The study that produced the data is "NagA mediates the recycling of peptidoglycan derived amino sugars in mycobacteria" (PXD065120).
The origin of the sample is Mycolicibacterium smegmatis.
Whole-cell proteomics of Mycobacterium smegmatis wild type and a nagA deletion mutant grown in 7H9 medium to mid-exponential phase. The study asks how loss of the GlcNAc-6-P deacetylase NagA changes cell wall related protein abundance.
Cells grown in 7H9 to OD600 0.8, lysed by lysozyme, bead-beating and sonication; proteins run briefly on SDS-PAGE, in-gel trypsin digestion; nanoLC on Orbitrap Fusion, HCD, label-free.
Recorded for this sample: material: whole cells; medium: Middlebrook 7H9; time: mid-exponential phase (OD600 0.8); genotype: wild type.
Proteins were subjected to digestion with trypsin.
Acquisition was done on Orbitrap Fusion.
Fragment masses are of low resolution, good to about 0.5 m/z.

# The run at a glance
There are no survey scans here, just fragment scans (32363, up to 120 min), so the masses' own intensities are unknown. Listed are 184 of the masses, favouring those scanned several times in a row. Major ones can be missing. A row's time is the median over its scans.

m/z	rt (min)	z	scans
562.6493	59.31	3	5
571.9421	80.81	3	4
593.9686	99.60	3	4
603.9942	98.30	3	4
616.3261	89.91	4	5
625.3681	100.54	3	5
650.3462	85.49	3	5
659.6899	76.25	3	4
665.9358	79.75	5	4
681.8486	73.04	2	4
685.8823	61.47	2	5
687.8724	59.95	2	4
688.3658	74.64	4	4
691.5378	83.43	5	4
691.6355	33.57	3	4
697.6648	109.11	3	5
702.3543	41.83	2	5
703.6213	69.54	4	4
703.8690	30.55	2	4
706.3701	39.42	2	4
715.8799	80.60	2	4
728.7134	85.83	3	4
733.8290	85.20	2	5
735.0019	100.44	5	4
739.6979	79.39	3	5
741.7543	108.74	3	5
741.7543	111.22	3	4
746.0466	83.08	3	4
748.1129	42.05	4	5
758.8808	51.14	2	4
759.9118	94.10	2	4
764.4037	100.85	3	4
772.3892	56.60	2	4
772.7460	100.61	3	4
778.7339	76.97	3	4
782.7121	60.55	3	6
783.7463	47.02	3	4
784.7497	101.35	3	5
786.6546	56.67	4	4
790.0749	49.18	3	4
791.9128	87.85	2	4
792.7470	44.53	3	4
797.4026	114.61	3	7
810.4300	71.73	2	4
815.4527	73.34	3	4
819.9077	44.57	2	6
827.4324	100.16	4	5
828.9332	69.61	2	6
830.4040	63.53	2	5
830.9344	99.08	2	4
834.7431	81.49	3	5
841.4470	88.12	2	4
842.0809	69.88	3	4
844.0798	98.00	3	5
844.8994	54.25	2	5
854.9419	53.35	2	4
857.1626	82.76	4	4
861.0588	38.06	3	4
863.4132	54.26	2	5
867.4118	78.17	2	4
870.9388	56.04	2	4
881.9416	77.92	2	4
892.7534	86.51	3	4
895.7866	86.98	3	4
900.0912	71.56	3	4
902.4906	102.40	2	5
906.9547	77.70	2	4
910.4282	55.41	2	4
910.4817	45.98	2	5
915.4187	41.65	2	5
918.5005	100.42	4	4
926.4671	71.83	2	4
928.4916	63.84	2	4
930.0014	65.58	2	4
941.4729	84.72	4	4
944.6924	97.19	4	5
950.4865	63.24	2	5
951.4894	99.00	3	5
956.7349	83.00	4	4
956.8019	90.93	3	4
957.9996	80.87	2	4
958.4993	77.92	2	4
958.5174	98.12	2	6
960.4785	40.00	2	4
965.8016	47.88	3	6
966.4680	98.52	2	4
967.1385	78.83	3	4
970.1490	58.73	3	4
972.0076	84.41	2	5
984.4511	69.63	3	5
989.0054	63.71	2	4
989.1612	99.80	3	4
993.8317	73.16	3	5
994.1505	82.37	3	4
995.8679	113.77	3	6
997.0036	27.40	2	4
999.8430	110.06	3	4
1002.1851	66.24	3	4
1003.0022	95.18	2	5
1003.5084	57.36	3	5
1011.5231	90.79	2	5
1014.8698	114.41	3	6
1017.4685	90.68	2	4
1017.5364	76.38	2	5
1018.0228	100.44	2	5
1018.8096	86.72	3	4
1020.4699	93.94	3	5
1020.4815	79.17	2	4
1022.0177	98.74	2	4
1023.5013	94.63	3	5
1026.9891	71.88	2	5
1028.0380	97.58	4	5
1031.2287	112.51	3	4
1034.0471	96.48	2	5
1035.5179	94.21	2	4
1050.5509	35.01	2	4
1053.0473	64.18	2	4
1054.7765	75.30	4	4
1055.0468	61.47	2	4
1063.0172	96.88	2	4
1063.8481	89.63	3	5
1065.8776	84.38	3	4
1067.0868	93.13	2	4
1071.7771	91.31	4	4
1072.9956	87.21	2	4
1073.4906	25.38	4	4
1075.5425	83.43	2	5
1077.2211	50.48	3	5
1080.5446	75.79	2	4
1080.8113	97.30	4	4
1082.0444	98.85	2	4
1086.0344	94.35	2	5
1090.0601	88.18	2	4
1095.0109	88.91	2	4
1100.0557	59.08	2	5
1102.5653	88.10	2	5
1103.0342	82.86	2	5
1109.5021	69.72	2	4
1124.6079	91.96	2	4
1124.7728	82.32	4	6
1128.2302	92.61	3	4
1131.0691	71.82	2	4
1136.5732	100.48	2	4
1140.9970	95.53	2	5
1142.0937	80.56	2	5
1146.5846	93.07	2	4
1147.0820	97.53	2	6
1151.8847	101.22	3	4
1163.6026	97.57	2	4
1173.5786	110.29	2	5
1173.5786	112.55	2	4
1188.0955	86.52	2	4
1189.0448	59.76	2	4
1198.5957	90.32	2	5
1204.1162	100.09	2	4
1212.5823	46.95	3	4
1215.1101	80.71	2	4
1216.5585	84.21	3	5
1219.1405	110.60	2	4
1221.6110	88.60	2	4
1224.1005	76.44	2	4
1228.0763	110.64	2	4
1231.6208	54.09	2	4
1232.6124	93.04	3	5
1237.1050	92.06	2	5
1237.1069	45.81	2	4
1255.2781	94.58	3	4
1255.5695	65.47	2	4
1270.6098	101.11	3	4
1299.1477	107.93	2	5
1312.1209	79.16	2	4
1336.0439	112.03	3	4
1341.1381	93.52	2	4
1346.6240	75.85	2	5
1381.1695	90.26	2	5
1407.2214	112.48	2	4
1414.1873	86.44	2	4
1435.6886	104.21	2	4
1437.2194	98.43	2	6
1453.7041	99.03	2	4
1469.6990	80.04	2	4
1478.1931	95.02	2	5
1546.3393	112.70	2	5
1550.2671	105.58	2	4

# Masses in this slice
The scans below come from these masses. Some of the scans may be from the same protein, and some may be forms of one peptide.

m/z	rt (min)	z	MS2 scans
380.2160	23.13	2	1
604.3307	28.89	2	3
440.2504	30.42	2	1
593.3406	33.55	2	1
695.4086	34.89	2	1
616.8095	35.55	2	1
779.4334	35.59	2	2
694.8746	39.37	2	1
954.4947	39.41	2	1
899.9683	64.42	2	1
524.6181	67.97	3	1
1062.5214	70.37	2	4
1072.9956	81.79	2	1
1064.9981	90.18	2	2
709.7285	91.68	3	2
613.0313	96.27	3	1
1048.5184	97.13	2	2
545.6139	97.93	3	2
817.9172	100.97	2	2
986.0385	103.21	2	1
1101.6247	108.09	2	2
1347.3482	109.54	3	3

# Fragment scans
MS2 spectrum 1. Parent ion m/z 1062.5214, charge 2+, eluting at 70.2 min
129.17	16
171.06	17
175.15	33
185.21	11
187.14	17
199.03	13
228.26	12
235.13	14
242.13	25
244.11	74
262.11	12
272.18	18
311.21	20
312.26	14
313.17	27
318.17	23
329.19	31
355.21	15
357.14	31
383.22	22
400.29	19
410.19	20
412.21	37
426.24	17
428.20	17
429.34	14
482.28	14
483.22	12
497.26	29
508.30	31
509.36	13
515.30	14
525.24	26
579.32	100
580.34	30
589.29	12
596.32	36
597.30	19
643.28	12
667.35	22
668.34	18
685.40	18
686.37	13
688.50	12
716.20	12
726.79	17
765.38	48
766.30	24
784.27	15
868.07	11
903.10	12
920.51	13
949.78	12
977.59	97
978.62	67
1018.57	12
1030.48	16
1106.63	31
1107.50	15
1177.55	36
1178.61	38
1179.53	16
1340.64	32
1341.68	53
Interpretation: DAGLASVAVYAEPDADAPHVR
ID confidence: 0.99
Close rivals: none found
From: Biotin-dependent acyl-coenzyme A carboxylase alpha3 subunit (accA3, I7G6G9)
Assignments: y(1) = 175.15, b(2) = 187.14, b(3) = 244.11, a(4) = 329.19, b(4) = 357.14, a(5) = 400.29, b(5)-H2O = 410.19, b(5) = 428.20, b(6)-H2O = 497.26, y(4) = 508.30, y(4) isotope = 509.36, b(6) = 515.30, y(5) = 579.32, y(5) isotope = 580.34, y(11)++ = 589.29, b(7)-H2O = 596.32, b(7)-H2O isotope = 597.30, b(8)-H2O = 667.35, b(8) = 685.40, y(7) = 765.38, y(7) isotope = 766.30, y(9) = 977.59, y(9) isotope = 978.62, b(11) = 1018.57, y(10) = 1106.63, y(10) isotope = 1107.50, y(11) = 1177.55, y(12) = 1340.64, b(14)-H2O = 1341.68

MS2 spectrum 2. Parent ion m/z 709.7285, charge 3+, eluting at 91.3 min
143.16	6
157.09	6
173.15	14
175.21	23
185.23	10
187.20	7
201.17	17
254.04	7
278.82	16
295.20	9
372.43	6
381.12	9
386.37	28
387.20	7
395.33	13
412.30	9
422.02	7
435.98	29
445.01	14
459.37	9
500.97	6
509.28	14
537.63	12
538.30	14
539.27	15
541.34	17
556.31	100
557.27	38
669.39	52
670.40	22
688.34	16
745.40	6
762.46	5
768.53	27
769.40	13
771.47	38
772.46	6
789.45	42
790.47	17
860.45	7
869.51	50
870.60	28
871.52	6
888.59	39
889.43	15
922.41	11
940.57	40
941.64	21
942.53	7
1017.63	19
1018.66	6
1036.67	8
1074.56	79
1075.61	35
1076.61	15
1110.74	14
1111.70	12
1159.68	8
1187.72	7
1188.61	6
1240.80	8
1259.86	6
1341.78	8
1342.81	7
Interpretation: RALAEFTVEGLATVIPFHR
ID confidence: 0.99
Close rivals: none found
From: Biotin-dependent acyl-coenzyme A carboxylase alpha3 subunit (accA3, I7G6G9)
Assignments: y(1) = 175.21, y(4)++ = 278.82, y(2)-NH3 = 295.20, b(7)++ or b(4)-NH3 = 395.33, b(4) = 412.30, b(8)++ = 445.01, y(3) = 459.37, b(9)++ = 509.28, b(10)++ = 537.63, y(4)-NH3 = 539.27, b(5) = 541.34, y(4) = 556.31, y(4) isotope = 557.27, y(5) = 669.39, b(6) = 688.34, y(6) = 768.53, y(6) isotope = 769.40, b(7)-H2O = 771.47, b(7) = 789.45, b(7) isotope = 790.47, a(8) = 860.45, y(7) = 869.51, y(7) isotope = 870.60, b(8) = 888.59, b(8) isotope = 889.43, y(8) = 940.57, y(8) isotope = 941.64, b(9) = 1017.63, b(9) isotope = 1018.66, y(9)-NH3 = 1036.67, b(10) = 1074.56, b(10) isotope = 1075.61, y(10) = 1110.74, y(10) isotope = 1111.70, b(11) = 1187.72, b(11) isotope = 1188.61, b(13)-H2O = 1341.78, b(13)-H2O isotope = 1342.81

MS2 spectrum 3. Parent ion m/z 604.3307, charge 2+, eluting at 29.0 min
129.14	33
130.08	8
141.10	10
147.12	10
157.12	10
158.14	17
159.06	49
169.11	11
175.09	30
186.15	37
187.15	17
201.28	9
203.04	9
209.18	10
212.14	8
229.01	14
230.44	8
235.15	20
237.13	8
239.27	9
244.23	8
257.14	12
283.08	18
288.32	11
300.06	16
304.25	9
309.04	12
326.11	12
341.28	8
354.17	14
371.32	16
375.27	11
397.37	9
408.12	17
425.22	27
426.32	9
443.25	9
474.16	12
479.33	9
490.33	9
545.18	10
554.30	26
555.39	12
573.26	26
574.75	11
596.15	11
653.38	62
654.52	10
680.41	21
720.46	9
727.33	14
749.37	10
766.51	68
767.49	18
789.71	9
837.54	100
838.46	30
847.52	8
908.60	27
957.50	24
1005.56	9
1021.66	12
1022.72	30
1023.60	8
Interpretation: ANNAALVEHIR
ID confidence: 0.99
Close rivals: none found
From: Transcriptional regulator, TetR family (MSMEI_6307, I7FUY7)
Assignments: y(1)-H2O = 157.12, a(2) or y(1)-NH3 = 158.14, b(2)-NH3 = 169.11, y(1) = 175.09, b(2) = 186.15, b(3)-NH3 = 283.08, y(2) = 288.32, b(3) = 300.06, b(4)-NH3 = 354.17, b(4) = 371.32, y(3) or b(5)-NH3 = 425.22, y(4) = 554.30, y(5) = 653.38, y(5) isotope = 654.52, y(6) = 766.51, y(6) isotope = 767.49, y(7) = 837.54, y(7) isotope = 838.46, y(8) = 908.60, y(9)-NH3 or a(10) = 1005.56, y(9) = 1022.72, y(9) isotope = 1023.60

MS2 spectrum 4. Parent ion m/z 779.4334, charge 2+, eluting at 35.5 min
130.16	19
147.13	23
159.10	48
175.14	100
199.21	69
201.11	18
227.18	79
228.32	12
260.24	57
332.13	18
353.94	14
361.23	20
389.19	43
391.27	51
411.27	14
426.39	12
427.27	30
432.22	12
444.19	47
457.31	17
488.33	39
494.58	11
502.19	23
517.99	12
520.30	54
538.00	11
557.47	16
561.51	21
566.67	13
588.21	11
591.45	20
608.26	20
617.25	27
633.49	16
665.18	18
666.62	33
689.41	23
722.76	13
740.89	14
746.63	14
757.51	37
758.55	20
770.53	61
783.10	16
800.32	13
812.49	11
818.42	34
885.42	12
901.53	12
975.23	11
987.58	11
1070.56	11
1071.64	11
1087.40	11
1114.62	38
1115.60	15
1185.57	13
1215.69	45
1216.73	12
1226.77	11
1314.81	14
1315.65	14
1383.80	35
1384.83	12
Interpretation: LIVTGATREEALER
ID confidence: 0.99
Close rivals: none found
From: Biotin-dependent acyl-coenzyme A carboxylase alpha3 subunit (accA3, I7G6G9)
Assignments: y(1) = 175.14, a(2) = 199.21, b(2) = 227.18, b(4) = 427.27, y(4) = 488.33, y(8)++ = 502.19, y(9)++ = 538.00, y(10)-H2O++ = 557.47, y(5) = 617.25, y(12)++ = 666.62, parent-H2O++ = 770.53, b(8) = 812.49, y(7)-NH3 = 885.42, b(10) = 1070.56, a(12) = 1226.77, b(13) = 1383.80, b(13) isotope = 1384.83

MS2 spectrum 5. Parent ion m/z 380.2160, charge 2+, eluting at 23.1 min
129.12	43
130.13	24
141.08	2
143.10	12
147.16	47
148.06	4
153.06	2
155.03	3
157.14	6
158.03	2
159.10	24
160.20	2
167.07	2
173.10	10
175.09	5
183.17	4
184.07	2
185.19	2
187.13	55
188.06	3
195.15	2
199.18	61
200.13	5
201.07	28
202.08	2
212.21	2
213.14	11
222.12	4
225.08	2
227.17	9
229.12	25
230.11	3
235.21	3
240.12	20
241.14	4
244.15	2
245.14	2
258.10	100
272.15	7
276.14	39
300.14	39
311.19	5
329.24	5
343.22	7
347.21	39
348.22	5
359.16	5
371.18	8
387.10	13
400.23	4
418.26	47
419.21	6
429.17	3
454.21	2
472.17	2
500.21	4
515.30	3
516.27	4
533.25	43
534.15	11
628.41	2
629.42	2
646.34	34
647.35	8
Interpretation: ILDAAEK
ID confidence: 0.99
Close rivals: none found
From: Biotin-dependent acyl-coenzyme A carboxylase alpha3 subunit (accA3, I7G6G9)
Assignments: y(1)-H2O = 129.12, y(1) = 147.16, a(2) = 199.18, b(2) = 227.17, y(2)-H2O or y(5)-H2O++ = 258.10, y(2) = 276.14, y(3)-H2O = 329.24, y(3) = 347.21, parent-H2O++ = 371.18, y(4)-H2O = 400.23, y(4) = 418.26, y(4) isotope = 419.21, y(5)-H2O = 515.30, y(5)-NH3 = 516.27, y(5) = 533.25, y(5) isotope = 534.15, y(6)-H2O = 628.41, y(6) = 646.34, y(6) isotope = 647.35

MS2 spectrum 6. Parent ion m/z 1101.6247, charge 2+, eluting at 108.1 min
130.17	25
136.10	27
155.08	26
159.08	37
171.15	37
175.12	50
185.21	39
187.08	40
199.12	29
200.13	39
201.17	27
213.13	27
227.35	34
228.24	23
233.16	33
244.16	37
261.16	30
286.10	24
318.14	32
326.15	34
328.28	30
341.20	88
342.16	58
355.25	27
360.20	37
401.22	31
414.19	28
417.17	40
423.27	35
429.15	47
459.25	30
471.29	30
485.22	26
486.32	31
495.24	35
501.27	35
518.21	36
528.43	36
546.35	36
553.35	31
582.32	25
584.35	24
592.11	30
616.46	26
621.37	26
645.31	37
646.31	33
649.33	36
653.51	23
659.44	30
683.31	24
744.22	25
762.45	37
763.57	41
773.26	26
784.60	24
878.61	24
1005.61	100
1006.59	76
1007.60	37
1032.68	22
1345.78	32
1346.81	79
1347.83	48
Interpretation: VVEGPYVLPPLDLLIAGDPPK
ID confidence: 0.90
Close rivals: none found
From: DNA translocase FtsK (MSMEG_2690, A0QVT6)
Assignments: y(1)-NH3 = 130.17, immonium Y = 136.10, a(2) = 171.15, b(2) = 199.12, y(2) = 244.16, b(3) = 328.28, y(3) = 341.20, y(6) = 584.35, b(6) = 645.31, b(7) = 744.22, y(13) = 1345.78

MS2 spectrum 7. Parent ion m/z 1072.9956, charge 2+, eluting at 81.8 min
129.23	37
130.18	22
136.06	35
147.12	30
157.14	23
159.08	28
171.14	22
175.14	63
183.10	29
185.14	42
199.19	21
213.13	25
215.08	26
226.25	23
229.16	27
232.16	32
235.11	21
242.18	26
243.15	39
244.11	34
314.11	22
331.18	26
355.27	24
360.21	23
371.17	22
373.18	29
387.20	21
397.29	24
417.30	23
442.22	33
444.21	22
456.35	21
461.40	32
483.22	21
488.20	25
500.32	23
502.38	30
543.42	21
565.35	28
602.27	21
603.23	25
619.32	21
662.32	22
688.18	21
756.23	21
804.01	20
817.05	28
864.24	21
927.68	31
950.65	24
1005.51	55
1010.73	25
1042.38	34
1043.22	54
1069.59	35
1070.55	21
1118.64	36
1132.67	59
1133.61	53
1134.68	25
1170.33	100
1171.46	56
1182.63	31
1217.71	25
Interpretation: MDSGVETGSVIGGQFDSM[Oxidation]LAK
ID confidence: 0.90
Close rivals: none found
From: Biotin-dependent acyl-coenzyme A carboxylase alpha3 subunit (accA3, I7G6G9)
Assignments: y(1)-H2O = 129.23, y(1) = 147.12, b(2)-H2O = 229.16, y(3) = 331.18, b(4)-H2O = 373.18, y(5) = 565.35, b(6) = 619.32, y(6)-H2O = 662.32, b(9) = 864.24, y(10) = 1069.59, y(10) isotope = 1070.55, y(11) = 1182.63

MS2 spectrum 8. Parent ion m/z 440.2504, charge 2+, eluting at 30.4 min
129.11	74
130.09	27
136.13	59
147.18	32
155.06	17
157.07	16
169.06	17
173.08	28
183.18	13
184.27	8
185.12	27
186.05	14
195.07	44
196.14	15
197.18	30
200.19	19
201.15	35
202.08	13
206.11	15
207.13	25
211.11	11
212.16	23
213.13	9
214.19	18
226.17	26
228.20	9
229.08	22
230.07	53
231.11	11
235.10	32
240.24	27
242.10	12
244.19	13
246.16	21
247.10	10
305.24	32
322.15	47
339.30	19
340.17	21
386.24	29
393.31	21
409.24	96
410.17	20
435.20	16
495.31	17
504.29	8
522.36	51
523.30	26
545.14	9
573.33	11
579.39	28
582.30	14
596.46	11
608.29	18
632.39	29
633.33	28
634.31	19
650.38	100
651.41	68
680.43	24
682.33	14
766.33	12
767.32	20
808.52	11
Interpretation: AGATGYLVK
ID confidence: 0.99
Close rivals: none found
From: DNA-binding response regulator, LuxR family protein (MSMEG_3240, A0QXB5)
Assignments: b(2) = 129.11, immonium Y = 136.13, y(1) = 147.18, b(3) = 200.19, y(2)-H2O = 228.20, y(2) = 246.16, b(5)-H2O = 340.17, y(4) = 522.36, y(5) = 579.39, y(6) = 680.43, y(8) = 808.52

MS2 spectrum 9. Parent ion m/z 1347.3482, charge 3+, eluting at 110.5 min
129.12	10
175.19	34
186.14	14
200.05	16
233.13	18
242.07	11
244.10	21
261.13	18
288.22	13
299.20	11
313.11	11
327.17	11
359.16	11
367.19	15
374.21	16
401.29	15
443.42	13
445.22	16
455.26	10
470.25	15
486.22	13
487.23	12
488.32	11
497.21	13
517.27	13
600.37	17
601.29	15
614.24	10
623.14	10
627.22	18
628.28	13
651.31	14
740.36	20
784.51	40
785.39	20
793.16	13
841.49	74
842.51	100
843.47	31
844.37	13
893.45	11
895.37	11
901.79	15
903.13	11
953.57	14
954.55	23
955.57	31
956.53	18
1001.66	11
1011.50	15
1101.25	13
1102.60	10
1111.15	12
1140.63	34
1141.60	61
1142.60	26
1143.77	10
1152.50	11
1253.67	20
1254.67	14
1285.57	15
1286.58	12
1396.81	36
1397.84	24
Interpretation: SGANAIHPGYGFLSENADFAQAVIDAGLIWIGPSPQSIR
ID confidence: 0.90
Close rivals: none found
From: Biotin-dependent acyl-coenzyme A carboxylase alpha3 subunit (accA3, I7G6G9)
Assignments: y(1) = 175.19, y(2) = 288.22, b(4)-NH3 = 313.11, b(5) = 401.29, b(6)-NH3 = 497.21, y(5) = 600.37, b(7) = 651.31, y(7) = 784.51, y(7) isotope = 785.39, y(8) = 841.49, y(9) = 954.55, b(20)-H2O++ = 1001.66, y(19)++ = 1011.50, b(22)-H2O++ = 1101.25, y(21)-H2O++ = 1111.15, y(10) = 1140.63, y(11) = 1253.67, y(11) isotope = 1254.67, b(13) = 1285.57, b(13) isotope = 1286.58

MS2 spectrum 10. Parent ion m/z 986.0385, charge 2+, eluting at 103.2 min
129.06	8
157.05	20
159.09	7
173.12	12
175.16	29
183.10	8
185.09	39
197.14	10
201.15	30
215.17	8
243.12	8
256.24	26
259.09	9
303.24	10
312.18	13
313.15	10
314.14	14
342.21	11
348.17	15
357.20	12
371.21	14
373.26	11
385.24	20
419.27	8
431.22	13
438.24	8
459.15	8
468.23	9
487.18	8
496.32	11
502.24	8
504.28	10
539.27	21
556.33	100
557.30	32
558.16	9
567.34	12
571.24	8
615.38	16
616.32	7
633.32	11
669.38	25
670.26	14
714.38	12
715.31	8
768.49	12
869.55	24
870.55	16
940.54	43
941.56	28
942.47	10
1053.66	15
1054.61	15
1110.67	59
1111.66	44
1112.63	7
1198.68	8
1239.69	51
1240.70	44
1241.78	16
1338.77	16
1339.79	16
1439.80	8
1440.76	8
Relative to scan 2, the neutral mass is about 156.10 Da lighter. Recurring here: scan 2's y(1), y(3), y(4), y(5), y(6), y(7), y(8) and y(10). Moved by the same mass: scan 2's b(4) to 256.24 (b(3) here), b(5) to 385.24 (b(4) here), b(7) to 633.32 (b(6) here).
Interpretation: ALAEFTVEGLATVIPFHR
ID confidence: 0.99
Close rivals: none found
From: Biotin-dependent acyl-coenzyme A carboxylase alpha3 subunit (accA3, I7G6G9)
Assignments: y(1)-H2O or a(2) = 157.05, y(1) = 175.16, b(2) = 185.09, b(3) = 256.24, y(2) = 312.18, a(4) = 357.20, b(4) = 385.24, y(3) = 459.15, a(5) = 504.28, y(4)-NH3 = 539.27, y(4) = 556.33, y(4) isotope = 557.30, b(6)-H2O = 615.38, b(6) = 633.32, y(5) = 669.38, b(7)-H2O = 714.38, y(6) = 768.49, y(7) = 869.55, y(7) isotope = 870.55, y(8) = 940.54, y(8) isotope = 941.56, y(9) = 1053.66, y(10) = 1110.67, y(10) isotope = 1111.66, y(11) = 1239.69, y(11) isotope = 1240.70, y(12) = 1338.77, y(12) isotope = 1339.79, y(13) = 1439.80, y(13) isotope = 1440.76

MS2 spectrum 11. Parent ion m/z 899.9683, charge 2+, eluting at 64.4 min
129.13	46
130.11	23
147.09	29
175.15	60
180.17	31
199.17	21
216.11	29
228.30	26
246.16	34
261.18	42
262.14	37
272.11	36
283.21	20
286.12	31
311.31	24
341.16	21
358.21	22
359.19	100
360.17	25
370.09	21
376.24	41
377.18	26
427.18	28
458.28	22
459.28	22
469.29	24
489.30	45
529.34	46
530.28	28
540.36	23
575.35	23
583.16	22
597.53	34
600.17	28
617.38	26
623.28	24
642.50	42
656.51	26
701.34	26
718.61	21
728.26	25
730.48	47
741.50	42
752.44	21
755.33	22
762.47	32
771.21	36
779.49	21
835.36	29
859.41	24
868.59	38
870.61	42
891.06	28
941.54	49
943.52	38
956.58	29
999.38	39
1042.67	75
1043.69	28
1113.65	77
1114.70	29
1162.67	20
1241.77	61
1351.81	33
Interpretation: LGDGSGAQATAEVLAVSPR
ID confidence: 0.99
Close rivals: none found
From: DNA-binding response regulator, LuxR family protein (MSMEG_3240, A0QXB5)
Assignments: y(1) = 175.15, y(2) = 272.11, b(3) = 286.12, y(3)-H2O = 341.16, y(3) = 359.19, y(3) isotope = 360.17, y(4) = 458.28, b(6)-H2O = 469.29, y(5) = 529.34, b(7)-H2O = 540.36, y(6) = 642.50, y(7) = 741.50, y(8) = 870.61, parent-H2O++ = 891.06, y(9) = 941.54, y(10) = 1042.67, y(10) isotope = 1043.69, y(11) = 1113.65, y(11) isotope = 1114.70, y(12) = 1241.77

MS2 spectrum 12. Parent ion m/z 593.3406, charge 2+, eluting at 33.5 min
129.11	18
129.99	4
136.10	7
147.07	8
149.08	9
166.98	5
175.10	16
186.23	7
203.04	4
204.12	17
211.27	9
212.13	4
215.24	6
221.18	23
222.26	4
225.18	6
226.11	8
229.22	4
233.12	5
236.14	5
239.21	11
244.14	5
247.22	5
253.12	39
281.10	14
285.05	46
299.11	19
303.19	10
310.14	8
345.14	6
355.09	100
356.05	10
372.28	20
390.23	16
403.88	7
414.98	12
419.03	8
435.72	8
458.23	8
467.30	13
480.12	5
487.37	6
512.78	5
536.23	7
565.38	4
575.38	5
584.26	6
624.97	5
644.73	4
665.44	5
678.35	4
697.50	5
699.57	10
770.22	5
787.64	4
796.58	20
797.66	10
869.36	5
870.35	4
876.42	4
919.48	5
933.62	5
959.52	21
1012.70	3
Interpretation: DHHPLVIGLGK
ID confidence: 0.99
Close rivals: none found
From: DNA translocase FtsK (MSMEG_2690, A0QVT6)
Assignments: y(1)-H2O = 129.11, y(1) = 147.07, y(2)-H2O = 186.23, y(2) = 204.12, a(2) = 225.18, b(2) = 253.12, y(3)-H2O = 299.11, b(3)-H2O = 372.28, b(3) = 390.23, y(9)++ = 467.30, y(7) = 699.57, y(8) = 796.58, y(8) isotope = 797.66, b(8) = 869.36, b(8) isotope = 870.35, y(9) = 933.62

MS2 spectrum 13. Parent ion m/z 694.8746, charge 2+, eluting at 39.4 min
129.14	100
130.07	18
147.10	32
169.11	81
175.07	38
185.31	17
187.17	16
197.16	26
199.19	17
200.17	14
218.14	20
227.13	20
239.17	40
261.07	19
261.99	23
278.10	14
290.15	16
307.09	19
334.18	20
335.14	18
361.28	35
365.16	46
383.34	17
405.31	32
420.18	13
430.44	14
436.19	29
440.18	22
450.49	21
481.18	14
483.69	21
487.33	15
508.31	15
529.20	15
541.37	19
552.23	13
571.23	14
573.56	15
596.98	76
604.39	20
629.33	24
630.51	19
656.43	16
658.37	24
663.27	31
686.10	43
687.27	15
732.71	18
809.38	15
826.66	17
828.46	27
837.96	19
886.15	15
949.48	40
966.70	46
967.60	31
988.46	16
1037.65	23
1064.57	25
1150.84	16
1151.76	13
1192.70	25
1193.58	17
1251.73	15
Interpretation: PVKDADEVVAFAK
ID confidence: 0.99
Close rivals: none found
From: Biotin-dependent acyl-coenzyme A carboxylase alpha3 subunit (accA3, I7G6G9)
Assignments: y(1)-H2O = 129.14, y(1) = 147.10, a(2) = 169.11, b(2) = 197.16, y(2) = 218.14, b(3)-H2O = 307.09, y(3) = 365.16, y(4) = 436.19, b(4) = 440.18, y(11)++ = 596.98, parent-H2O++ = 686.10, y(9) = 949.48, y(10) = 1064.57, y(11) = 1192.70, y(11) isotope = 1193.58

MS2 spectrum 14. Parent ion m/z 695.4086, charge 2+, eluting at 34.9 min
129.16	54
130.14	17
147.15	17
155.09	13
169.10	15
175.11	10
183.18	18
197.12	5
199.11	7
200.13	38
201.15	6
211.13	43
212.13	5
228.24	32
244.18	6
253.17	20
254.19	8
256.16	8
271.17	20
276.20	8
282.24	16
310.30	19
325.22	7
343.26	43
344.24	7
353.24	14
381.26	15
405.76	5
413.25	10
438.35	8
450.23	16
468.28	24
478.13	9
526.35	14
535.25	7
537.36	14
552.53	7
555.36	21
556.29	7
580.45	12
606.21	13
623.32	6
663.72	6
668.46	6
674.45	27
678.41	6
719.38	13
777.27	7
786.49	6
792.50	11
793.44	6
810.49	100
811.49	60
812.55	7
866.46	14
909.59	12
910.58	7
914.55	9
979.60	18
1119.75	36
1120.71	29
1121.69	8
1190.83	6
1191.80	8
Interpretation: AKAPLVPGTPDPVK
ID confidence: 0.99
Close rivals: none found
From: Biotin-dependent acyl-coenzyme A carboxylase alpha3 subunit (accA3, I7G6G9)
Assignments: y(1)-H2O = 129.16, y(1) = 147.15, b(2)-NH3 = 183.18, b(2) = 200.13, y(2)-H2O = 228.24, b(3)-H2O = 253.17, b(3) = 271.17, y(3)-H2O = 325.22, y(3) = 343.26, y(8)++ = 405.76, y(5)-H2O = 537.36, a(6) = 552.53, y(5) = 555.36, y(5) isotope = 556.29, b(6) = 580.45, y(8)-H2O = 792.50, y(8) = 810.49, y(8) isotope = 811.49, y(9) = 909.59, y(9) isotope = 910.58, b(10)-H2O = 914.55, y(11) = 1119.75, y(11) isotope = 1120.71, y(12) = 1190.83

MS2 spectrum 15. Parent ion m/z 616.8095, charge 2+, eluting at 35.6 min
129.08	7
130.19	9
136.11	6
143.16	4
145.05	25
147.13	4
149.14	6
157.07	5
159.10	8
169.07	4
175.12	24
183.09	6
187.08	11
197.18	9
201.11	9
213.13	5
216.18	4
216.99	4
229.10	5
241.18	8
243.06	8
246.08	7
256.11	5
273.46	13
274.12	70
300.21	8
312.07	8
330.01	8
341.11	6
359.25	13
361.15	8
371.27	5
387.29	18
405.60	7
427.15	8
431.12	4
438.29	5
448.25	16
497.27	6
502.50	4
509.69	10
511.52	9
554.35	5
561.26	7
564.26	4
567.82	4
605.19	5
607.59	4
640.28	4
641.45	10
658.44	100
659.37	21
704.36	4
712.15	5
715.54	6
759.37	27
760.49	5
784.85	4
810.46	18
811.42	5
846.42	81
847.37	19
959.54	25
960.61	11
Interpretation: SGEISTPLGSER
ID confidence: 0.99
Close rivals: none found
From: DNA translocase FtsK (MSMEG_2690, A0QVT6)
Assignments: b(2) = 145.05, y(1)-H2O = 157.07, y(1) = 175.12, a(3) = 246.08, b(3)-H2O = 256.11, b(3) = 274.12, a(4) = 359.25, b(4) = 387.29, y(4)-NH3 = 431.12, y(4) = 448.25, y(5) = 561.26, y(6)-H2O = 640.28, y(6) = 658.44, y(6) isotope = 659.37, y(7) = 759.37, y(7) isotope = 760.49, y(8) = 846.42, y(8) isotope = 847.37, y(9) = 959.54, y(9) isotope = 960.61

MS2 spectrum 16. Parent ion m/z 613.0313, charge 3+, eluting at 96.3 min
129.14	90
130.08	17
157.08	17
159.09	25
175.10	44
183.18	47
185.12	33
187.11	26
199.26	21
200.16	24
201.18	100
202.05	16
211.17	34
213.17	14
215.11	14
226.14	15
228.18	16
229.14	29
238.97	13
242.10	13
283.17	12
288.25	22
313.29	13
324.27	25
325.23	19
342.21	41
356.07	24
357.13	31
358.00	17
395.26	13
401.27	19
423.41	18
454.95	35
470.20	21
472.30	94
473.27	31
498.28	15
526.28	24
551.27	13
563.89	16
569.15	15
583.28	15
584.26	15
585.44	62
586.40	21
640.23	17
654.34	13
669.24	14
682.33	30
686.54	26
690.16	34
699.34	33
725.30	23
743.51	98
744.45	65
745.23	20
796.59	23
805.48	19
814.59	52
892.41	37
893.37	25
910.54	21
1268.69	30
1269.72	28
Interpretation: EVLVKPEDLAGTLALIR
ID confidence: 0.99
Close rivals: none found
From: DNA translocase FtsK (MSMEG_2690, A0QVT6)
Assignments: y(1)-H2O = 157.08, y(1) = 175.10, a(2) = 201.18, b(2)-H2O = 211.17, b(2) = 229.14, y(2) = 288.25, b(3)-H2O = 324.27, b(3) = 342.21, y(3) = 401.27, y(4) = 472.30, y(4) isotope = 473.27, y(5) = 585.44, y(6) = 686.54, y(13)++ = 699.34, y(7) = 743.51, y(15)++ = 805.48, y(8) = 814.59, b(8) = 910.54, y(12) = 1268.69, y(12) isotope = 1269.72

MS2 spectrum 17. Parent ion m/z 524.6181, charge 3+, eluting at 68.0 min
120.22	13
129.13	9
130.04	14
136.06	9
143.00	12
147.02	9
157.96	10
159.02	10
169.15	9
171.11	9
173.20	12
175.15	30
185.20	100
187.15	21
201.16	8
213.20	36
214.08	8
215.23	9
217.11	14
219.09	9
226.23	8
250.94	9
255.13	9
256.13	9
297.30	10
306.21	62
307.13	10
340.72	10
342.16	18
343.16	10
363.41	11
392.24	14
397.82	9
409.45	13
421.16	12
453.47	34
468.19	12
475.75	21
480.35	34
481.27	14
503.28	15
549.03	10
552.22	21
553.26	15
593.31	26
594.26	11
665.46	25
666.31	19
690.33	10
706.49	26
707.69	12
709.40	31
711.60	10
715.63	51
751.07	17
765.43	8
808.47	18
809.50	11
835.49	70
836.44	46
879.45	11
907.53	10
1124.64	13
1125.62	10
Interpretation: AAVVRPDVVLMDMR
ID confidence: 0.99
Close rivals: none found
From: DNA-binding response regulator, LuxR family protein (MSMEG_3240, A0QXB5)
Assignments: b(2) = 143.00, y(1) = 175.15, y(2) = 306.21, y(3) = 421.16, b(5)-NH3 = 480.35, b(5)-NH3 isotope = 481.27, y(4) = 552.22, y(5) = 665.46, b(13)-H2O++ = 690.33, b(7) = 709.40, y(12)++ = 715.63, y(13)++ = 751.07, b(8) = 808.47, b(8) isotope = 809.50, b(9) = 907.53

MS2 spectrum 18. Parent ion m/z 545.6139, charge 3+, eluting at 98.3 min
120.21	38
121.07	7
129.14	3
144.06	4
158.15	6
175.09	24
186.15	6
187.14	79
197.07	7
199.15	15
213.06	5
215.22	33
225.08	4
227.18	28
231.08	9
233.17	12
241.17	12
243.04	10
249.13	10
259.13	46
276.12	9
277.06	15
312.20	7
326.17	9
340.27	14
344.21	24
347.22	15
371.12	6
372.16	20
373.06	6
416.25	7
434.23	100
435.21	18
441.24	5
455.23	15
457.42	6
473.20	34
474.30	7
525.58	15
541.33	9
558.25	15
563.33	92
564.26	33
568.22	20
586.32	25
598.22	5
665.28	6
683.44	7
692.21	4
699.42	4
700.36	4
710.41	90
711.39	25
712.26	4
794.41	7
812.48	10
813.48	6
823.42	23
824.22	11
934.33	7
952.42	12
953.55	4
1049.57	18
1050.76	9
Interpretation: TLEEIPELFESATR
ID confidence: 0.99
Close rivals: none found
From: Biotin-dependent acyl-coenzyme A carboxylase alpha3 subunit (accA3, I7G6G9)
Assignments: immonium F = 120.21, y(1)-NH3 = 158.15, y(1) = 175.09, a(2) = 187.14, b(2)-H2O = 197.07, b(2) = 215.22, y(2)-NH3 = 259.13, y(2) = 276.12, b(3)-H2O = 326.17, b(3) = 344.21, y(3) = 347.22, y(4)-H2O = 416.25, y(4) = 434.23, y(4) isotope = 435.21, b(4)-H2O = 455.23, b(4) = 473.20, b(4) isotope = 474.30, y(9)++ = 525.58, y(5) = 563.33, y(5) isotope = 564.26, b(5)-H2O = 568.22, b(5) = 586.32, b(6)-H2O = 665.28, b(6) = 683.44, y(6) = 710.41, y(6) isotope = 711.39, b(7)-H2O = 794.41, b(7) = 812.48, b(7) isotope = 813.48, y(7) = 823.42, y(8) = 952.42, y(8) isotope = 953.55, y(9) = 1049.57, y(9) isotope = 1050.76

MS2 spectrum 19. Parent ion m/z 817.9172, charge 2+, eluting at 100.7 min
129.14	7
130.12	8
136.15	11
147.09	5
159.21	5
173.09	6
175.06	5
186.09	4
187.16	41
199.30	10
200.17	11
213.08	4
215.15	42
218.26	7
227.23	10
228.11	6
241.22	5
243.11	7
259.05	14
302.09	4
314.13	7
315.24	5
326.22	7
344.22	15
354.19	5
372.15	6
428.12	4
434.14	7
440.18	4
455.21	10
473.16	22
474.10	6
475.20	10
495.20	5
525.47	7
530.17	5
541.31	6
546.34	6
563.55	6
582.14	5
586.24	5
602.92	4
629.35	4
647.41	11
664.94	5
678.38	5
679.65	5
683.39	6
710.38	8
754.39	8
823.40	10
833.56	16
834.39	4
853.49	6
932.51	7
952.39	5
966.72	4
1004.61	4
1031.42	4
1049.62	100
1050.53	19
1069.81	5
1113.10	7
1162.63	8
The same neutral mass as scan 18, in a different charge state, but 2 min later. Recurring here: scan 18's b(5), b(6), y(1), y(4), y(6), y(7), y(9) and y(9)++.
Interpretation: TLEEIPELFESATR
ID confidence: 0.99
Close rivals: none found
From: Biotin-dependent acyl-coenzyme A carboxylase alpha3 subunit (accA3, I7G6G9)
Assignments: y(1) = 175.06, a(2) = 187.16, b(2) = 215.15, b(3)-H2O = 326.22, b(3) = 344.22, y(4) = 434.14, b(4)-H2O = 455.21, b(4) = 473.16, b(4) isotope = 474.10, y(9)++ = 525.47, y(5)-NH3 = 546.34, b(5) = 586.24, b(6) = 683.39, y(6) = 710.38, y(7) = 823.40, y(9) = 1049.62, y(9) isotope = 1050.53, y(10) = 1162.63

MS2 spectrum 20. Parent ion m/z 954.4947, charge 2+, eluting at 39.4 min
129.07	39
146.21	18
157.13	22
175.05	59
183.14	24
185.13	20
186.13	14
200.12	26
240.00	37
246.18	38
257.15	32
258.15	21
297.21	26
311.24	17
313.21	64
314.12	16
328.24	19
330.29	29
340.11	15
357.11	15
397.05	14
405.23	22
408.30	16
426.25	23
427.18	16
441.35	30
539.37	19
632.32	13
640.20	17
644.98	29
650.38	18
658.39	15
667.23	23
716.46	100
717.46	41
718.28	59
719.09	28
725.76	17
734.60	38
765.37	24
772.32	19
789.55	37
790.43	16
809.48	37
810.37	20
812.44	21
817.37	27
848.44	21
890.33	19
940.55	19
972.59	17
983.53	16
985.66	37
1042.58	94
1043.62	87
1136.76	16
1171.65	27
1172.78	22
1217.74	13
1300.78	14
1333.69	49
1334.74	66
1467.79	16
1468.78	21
Interpretation: IAQQPAQEGPATPTLTER
ID confidence: 0.99
Close rivals: none found
From: DNA-binding response regulator, LuxR family protein (MSMEG_3240, A0QXB5)
Assignments: a(2) or y(1)-H2O = 157.13, y(1) = 175.05, b(2) = 185.13, b(3) = 313.21, y(3) = 405.23, b(4) = 441.35, y(12)++ = 650.38, y(6) = 716.46, y(6) isotope = 717.46, y(14)++ = 734.60, y(7) = 817.37, b(8)-H2O = 848.44, y(9) = 985.66, y(10) = 1042.58, y(11) = 1171.65, y(11) isotope = 1172.78, y(14) = 1467.79

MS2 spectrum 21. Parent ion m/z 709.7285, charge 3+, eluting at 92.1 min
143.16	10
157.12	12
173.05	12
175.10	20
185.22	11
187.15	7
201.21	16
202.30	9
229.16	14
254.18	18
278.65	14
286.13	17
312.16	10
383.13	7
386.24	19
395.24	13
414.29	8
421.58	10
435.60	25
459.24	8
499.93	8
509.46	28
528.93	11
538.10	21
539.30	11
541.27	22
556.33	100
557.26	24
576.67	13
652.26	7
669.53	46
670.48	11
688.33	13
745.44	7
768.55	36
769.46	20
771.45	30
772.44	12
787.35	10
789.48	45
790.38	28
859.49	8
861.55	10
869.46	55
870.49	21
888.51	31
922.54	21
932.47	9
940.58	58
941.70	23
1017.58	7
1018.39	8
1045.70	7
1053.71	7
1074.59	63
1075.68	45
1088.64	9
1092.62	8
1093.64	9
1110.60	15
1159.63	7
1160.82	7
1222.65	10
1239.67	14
Same precursor as scan 2. The peaks in common include scan 2's y(3), y(4), y(4)++, y(5), y(6), y(7), y(8) and y(10).
Interpretation: RALAEFTVEGLATVIPFHR
ID confidence: 0.99
Close rivals: none found
From: Biotin-dependent acyl-coenzyme A carboxylase alpha3 subunit (accA3, I7G6G9)
Assignments: y(1) = 175.10, y(4)++ = 278.65, y(2) = 312.16, b(4)-NH3 or b(7)++ = 395.24, y(3) = 459.24, b(9)++ = 509.46, b(10)-H2O++ = 528.93, b(10)++ = 538.10, b(5) = 541.27, y(4) = 556.33, y(4) isotope = 557.26, y(5) = 669.53, y(5) isotope = 670.48, b(6) = 688.33, y(6) = 768.55, y(6) isotope = 769.46, b(7)-H2O = 771.45, b(7) = 789.48, b(7) isotope = 790.38, y(7) = 869.46, b(8) = 888.51, y(8)-H2O = 922.54, y(8) = 940.58, y(8) isotope = 941.70, b(9) = 1017.58, y(9) = 1053.71, b(10) = 1074.59, b(10) isotope = 1075.68, y(10)-H2O = 1092.62, y(10)-NH3 = 1093.64, y(10) = 1110.60, a(11) = 1159.63, y(11)-NH3 = 1222.65, y(11) = 1239.67

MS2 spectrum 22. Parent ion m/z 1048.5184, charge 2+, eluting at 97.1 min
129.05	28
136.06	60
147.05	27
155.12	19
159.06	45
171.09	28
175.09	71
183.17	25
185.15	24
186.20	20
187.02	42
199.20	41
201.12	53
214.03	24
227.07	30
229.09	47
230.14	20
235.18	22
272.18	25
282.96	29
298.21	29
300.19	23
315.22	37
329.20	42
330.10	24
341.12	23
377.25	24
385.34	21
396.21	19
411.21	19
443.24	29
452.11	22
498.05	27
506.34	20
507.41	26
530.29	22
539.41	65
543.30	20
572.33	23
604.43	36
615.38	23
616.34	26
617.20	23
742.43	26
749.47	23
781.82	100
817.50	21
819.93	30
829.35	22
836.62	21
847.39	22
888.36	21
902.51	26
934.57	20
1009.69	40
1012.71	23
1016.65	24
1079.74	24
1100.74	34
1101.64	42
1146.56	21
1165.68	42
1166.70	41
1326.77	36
Interpretation: AVTDDEWLSENSPIPLGPR
ID confidence: 0.99
Close rivals: none found
From: Putative ESX-1 scaffolding and assembly protein SaeB (saeB, A0QNH5)
Assignments: immonium W = 159.06, b(2) = 171.09, y(1) = 175.09, y(2) or b(3) = 272.18, y(3) = 329.20, y(5) = 539.41, y(7) = 749.47, y(8) = 836.62, a(8) = 902.51, y(10) = 1079.74, b(10) = 1146.56

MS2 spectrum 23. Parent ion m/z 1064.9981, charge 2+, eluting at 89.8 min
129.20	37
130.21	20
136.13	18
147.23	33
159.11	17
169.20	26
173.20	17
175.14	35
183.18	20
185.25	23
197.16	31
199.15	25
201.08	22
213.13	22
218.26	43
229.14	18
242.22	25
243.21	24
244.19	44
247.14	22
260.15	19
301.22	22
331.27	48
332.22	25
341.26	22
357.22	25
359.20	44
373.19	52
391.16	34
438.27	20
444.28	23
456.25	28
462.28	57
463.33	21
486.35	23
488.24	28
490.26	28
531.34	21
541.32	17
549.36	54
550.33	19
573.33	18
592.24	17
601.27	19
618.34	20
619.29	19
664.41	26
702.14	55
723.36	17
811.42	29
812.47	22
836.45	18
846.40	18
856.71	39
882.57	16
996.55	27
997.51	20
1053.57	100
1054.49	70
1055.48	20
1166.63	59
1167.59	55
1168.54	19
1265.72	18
Compared with scan 7, the neutral mass is about 15.99 Da lighter. Shared peaks include that scan's b(6), y(1) and y(3). Shifted by that mass: scan 7's y(5) to 549.36, y(10) to 1053.57, y(11) to 1166.63.
Interpretation: MDSGVETGSVIGGQFDSMLAK
ID confidence: 0.99
Close rivals: none found
From: Biotin-dependent acyl-coenzyme A carboxylase alpha3 subunit (accA3, I7G6G9)
Assignments: y(1)-H2O = 129.20, y(1) = 147.23, y(2)-NH3 = 201.08, y(2) = 218.26, b(2)-H2O = 229.14, b(2) = 247.14, y(3) = 331.27, b(4)-H2O = 373.19, b(4) = 391.16, y(4)-H2O = 444.28, y(4) = 462.28, y(4) isotope = 463.33, b(5) = 490.26, y(5)-H2O = 531.34, y(5) = 549.36, y(5) isotope = 550.33, b(6)-H2O = 601.27, b(6) = 619.29, y(6) = 664.41, y(7) = 811.42, a(9) = 836.45, b(9)-H2O = 846.40, y(9) = 996.55, y(9) isotope = 997.51, y(10) = 1053.57, y(10) isotope = 1054.49, y(11) = 1166.63, y(11) isotope = 1167.59, y(12) = 1265.72

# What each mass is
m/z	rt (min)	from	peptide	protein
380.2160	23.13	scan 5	ILDAAEK	accA3
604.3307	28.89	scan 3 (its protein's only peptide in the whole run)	ANNAALVEHIR	Transcriptional regulator, TetR family (I7FUY7) (rests on one peptide)
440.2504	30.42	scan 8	AGATGYLVK	DNA-binding response regulator, LuxR family protein (A0QXB5)
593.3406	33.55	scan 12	DHHPLVIGLGK	DNA translocase FtsK (A0QVT6)
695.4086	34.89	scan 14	AKAPLVPGTPDPVK	accA3
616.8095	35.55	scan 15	SGEISTPLGSER	DNA translocase FtsK (A0QVT6)
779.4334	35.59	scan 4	LIVTGATREEALER	accA3
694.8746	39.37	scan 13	PVKDADEVVAFAK	accA3
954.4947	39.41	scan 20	IAQQPAQEGPATPTLTER	DNA-binding response regulator, LuxR family protein (A0QXB5)
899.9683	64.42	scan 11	LGDGSGAQATAEVLAVSPR	DNA-binding response regulator, LuxR family protein (A0QXB5)
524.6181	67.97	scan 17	AAVVRPDVVLMDMR	DNA-binding response regulator, LuxR family protein (A0QXB5)
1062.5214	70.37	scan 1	DAGLASVAVYAEPDADAPHVR	accA3
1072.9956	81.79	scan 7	MDSGVETGSVIGGQFDSM[Oxidation]LAK	accA3
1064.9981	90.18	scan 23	MDSGVETGSVIGGQFDSMLAK	accA3
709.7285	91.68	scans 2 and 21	RALAEFTVEGLATVIPFHR	accA3
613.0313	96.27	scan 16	EVLVKPEDLAGTLALIR	DNA translocase FtsK (A0QVT6)
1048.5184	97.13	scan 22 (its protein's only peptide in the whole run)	AVTDDEWLSENSPIPLGPR	saeB (rests on one peptide)
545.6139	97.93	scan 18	TLEEIPELFESATR	accA3
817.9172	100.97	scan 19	TLEEIPELFESATR	accA3
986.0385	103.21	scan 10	ALAEFTVEGLATVIPFHR	accA3
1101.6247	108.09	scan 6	VVEGPYVLPPLDLLIAGDPPK	DNA translocase FtsK (A0QVT6)
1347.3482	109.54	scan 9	SGANAIHPGYGFLSENADFAQAVIDAGLIWIGPSPQSIR	accA3

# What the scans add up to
- Scans 1, 2, 4, 5, 7, 9, 10, 13, 14, 18, 19, 21 and 23: 10 peptides of Biotin-dependent acyl-coenzyme A carboxylase alpha3 subunit (accA3, I7G6G9). These scans cover residues 30-50, 73-118, 133-156, 180-193, 374-408 and 411-429 of its 598 residues.
- Scans 6, 12, 15 and 16: 4 peptides of DNA translocase FtsK (MSMEG_2690, A0QVT6). These scans cover residues 422-442, 547-557, 671-682 and 894-910 of its 926 residues.
- Scans 8, 11, 17 and 20: 4 peptides of DNA-binding response regulator, LuxR family protein (MSMEG_3240, A0QXB5). These scans cover residues 47-79, 100-108 and 144-161 of its 219 residues.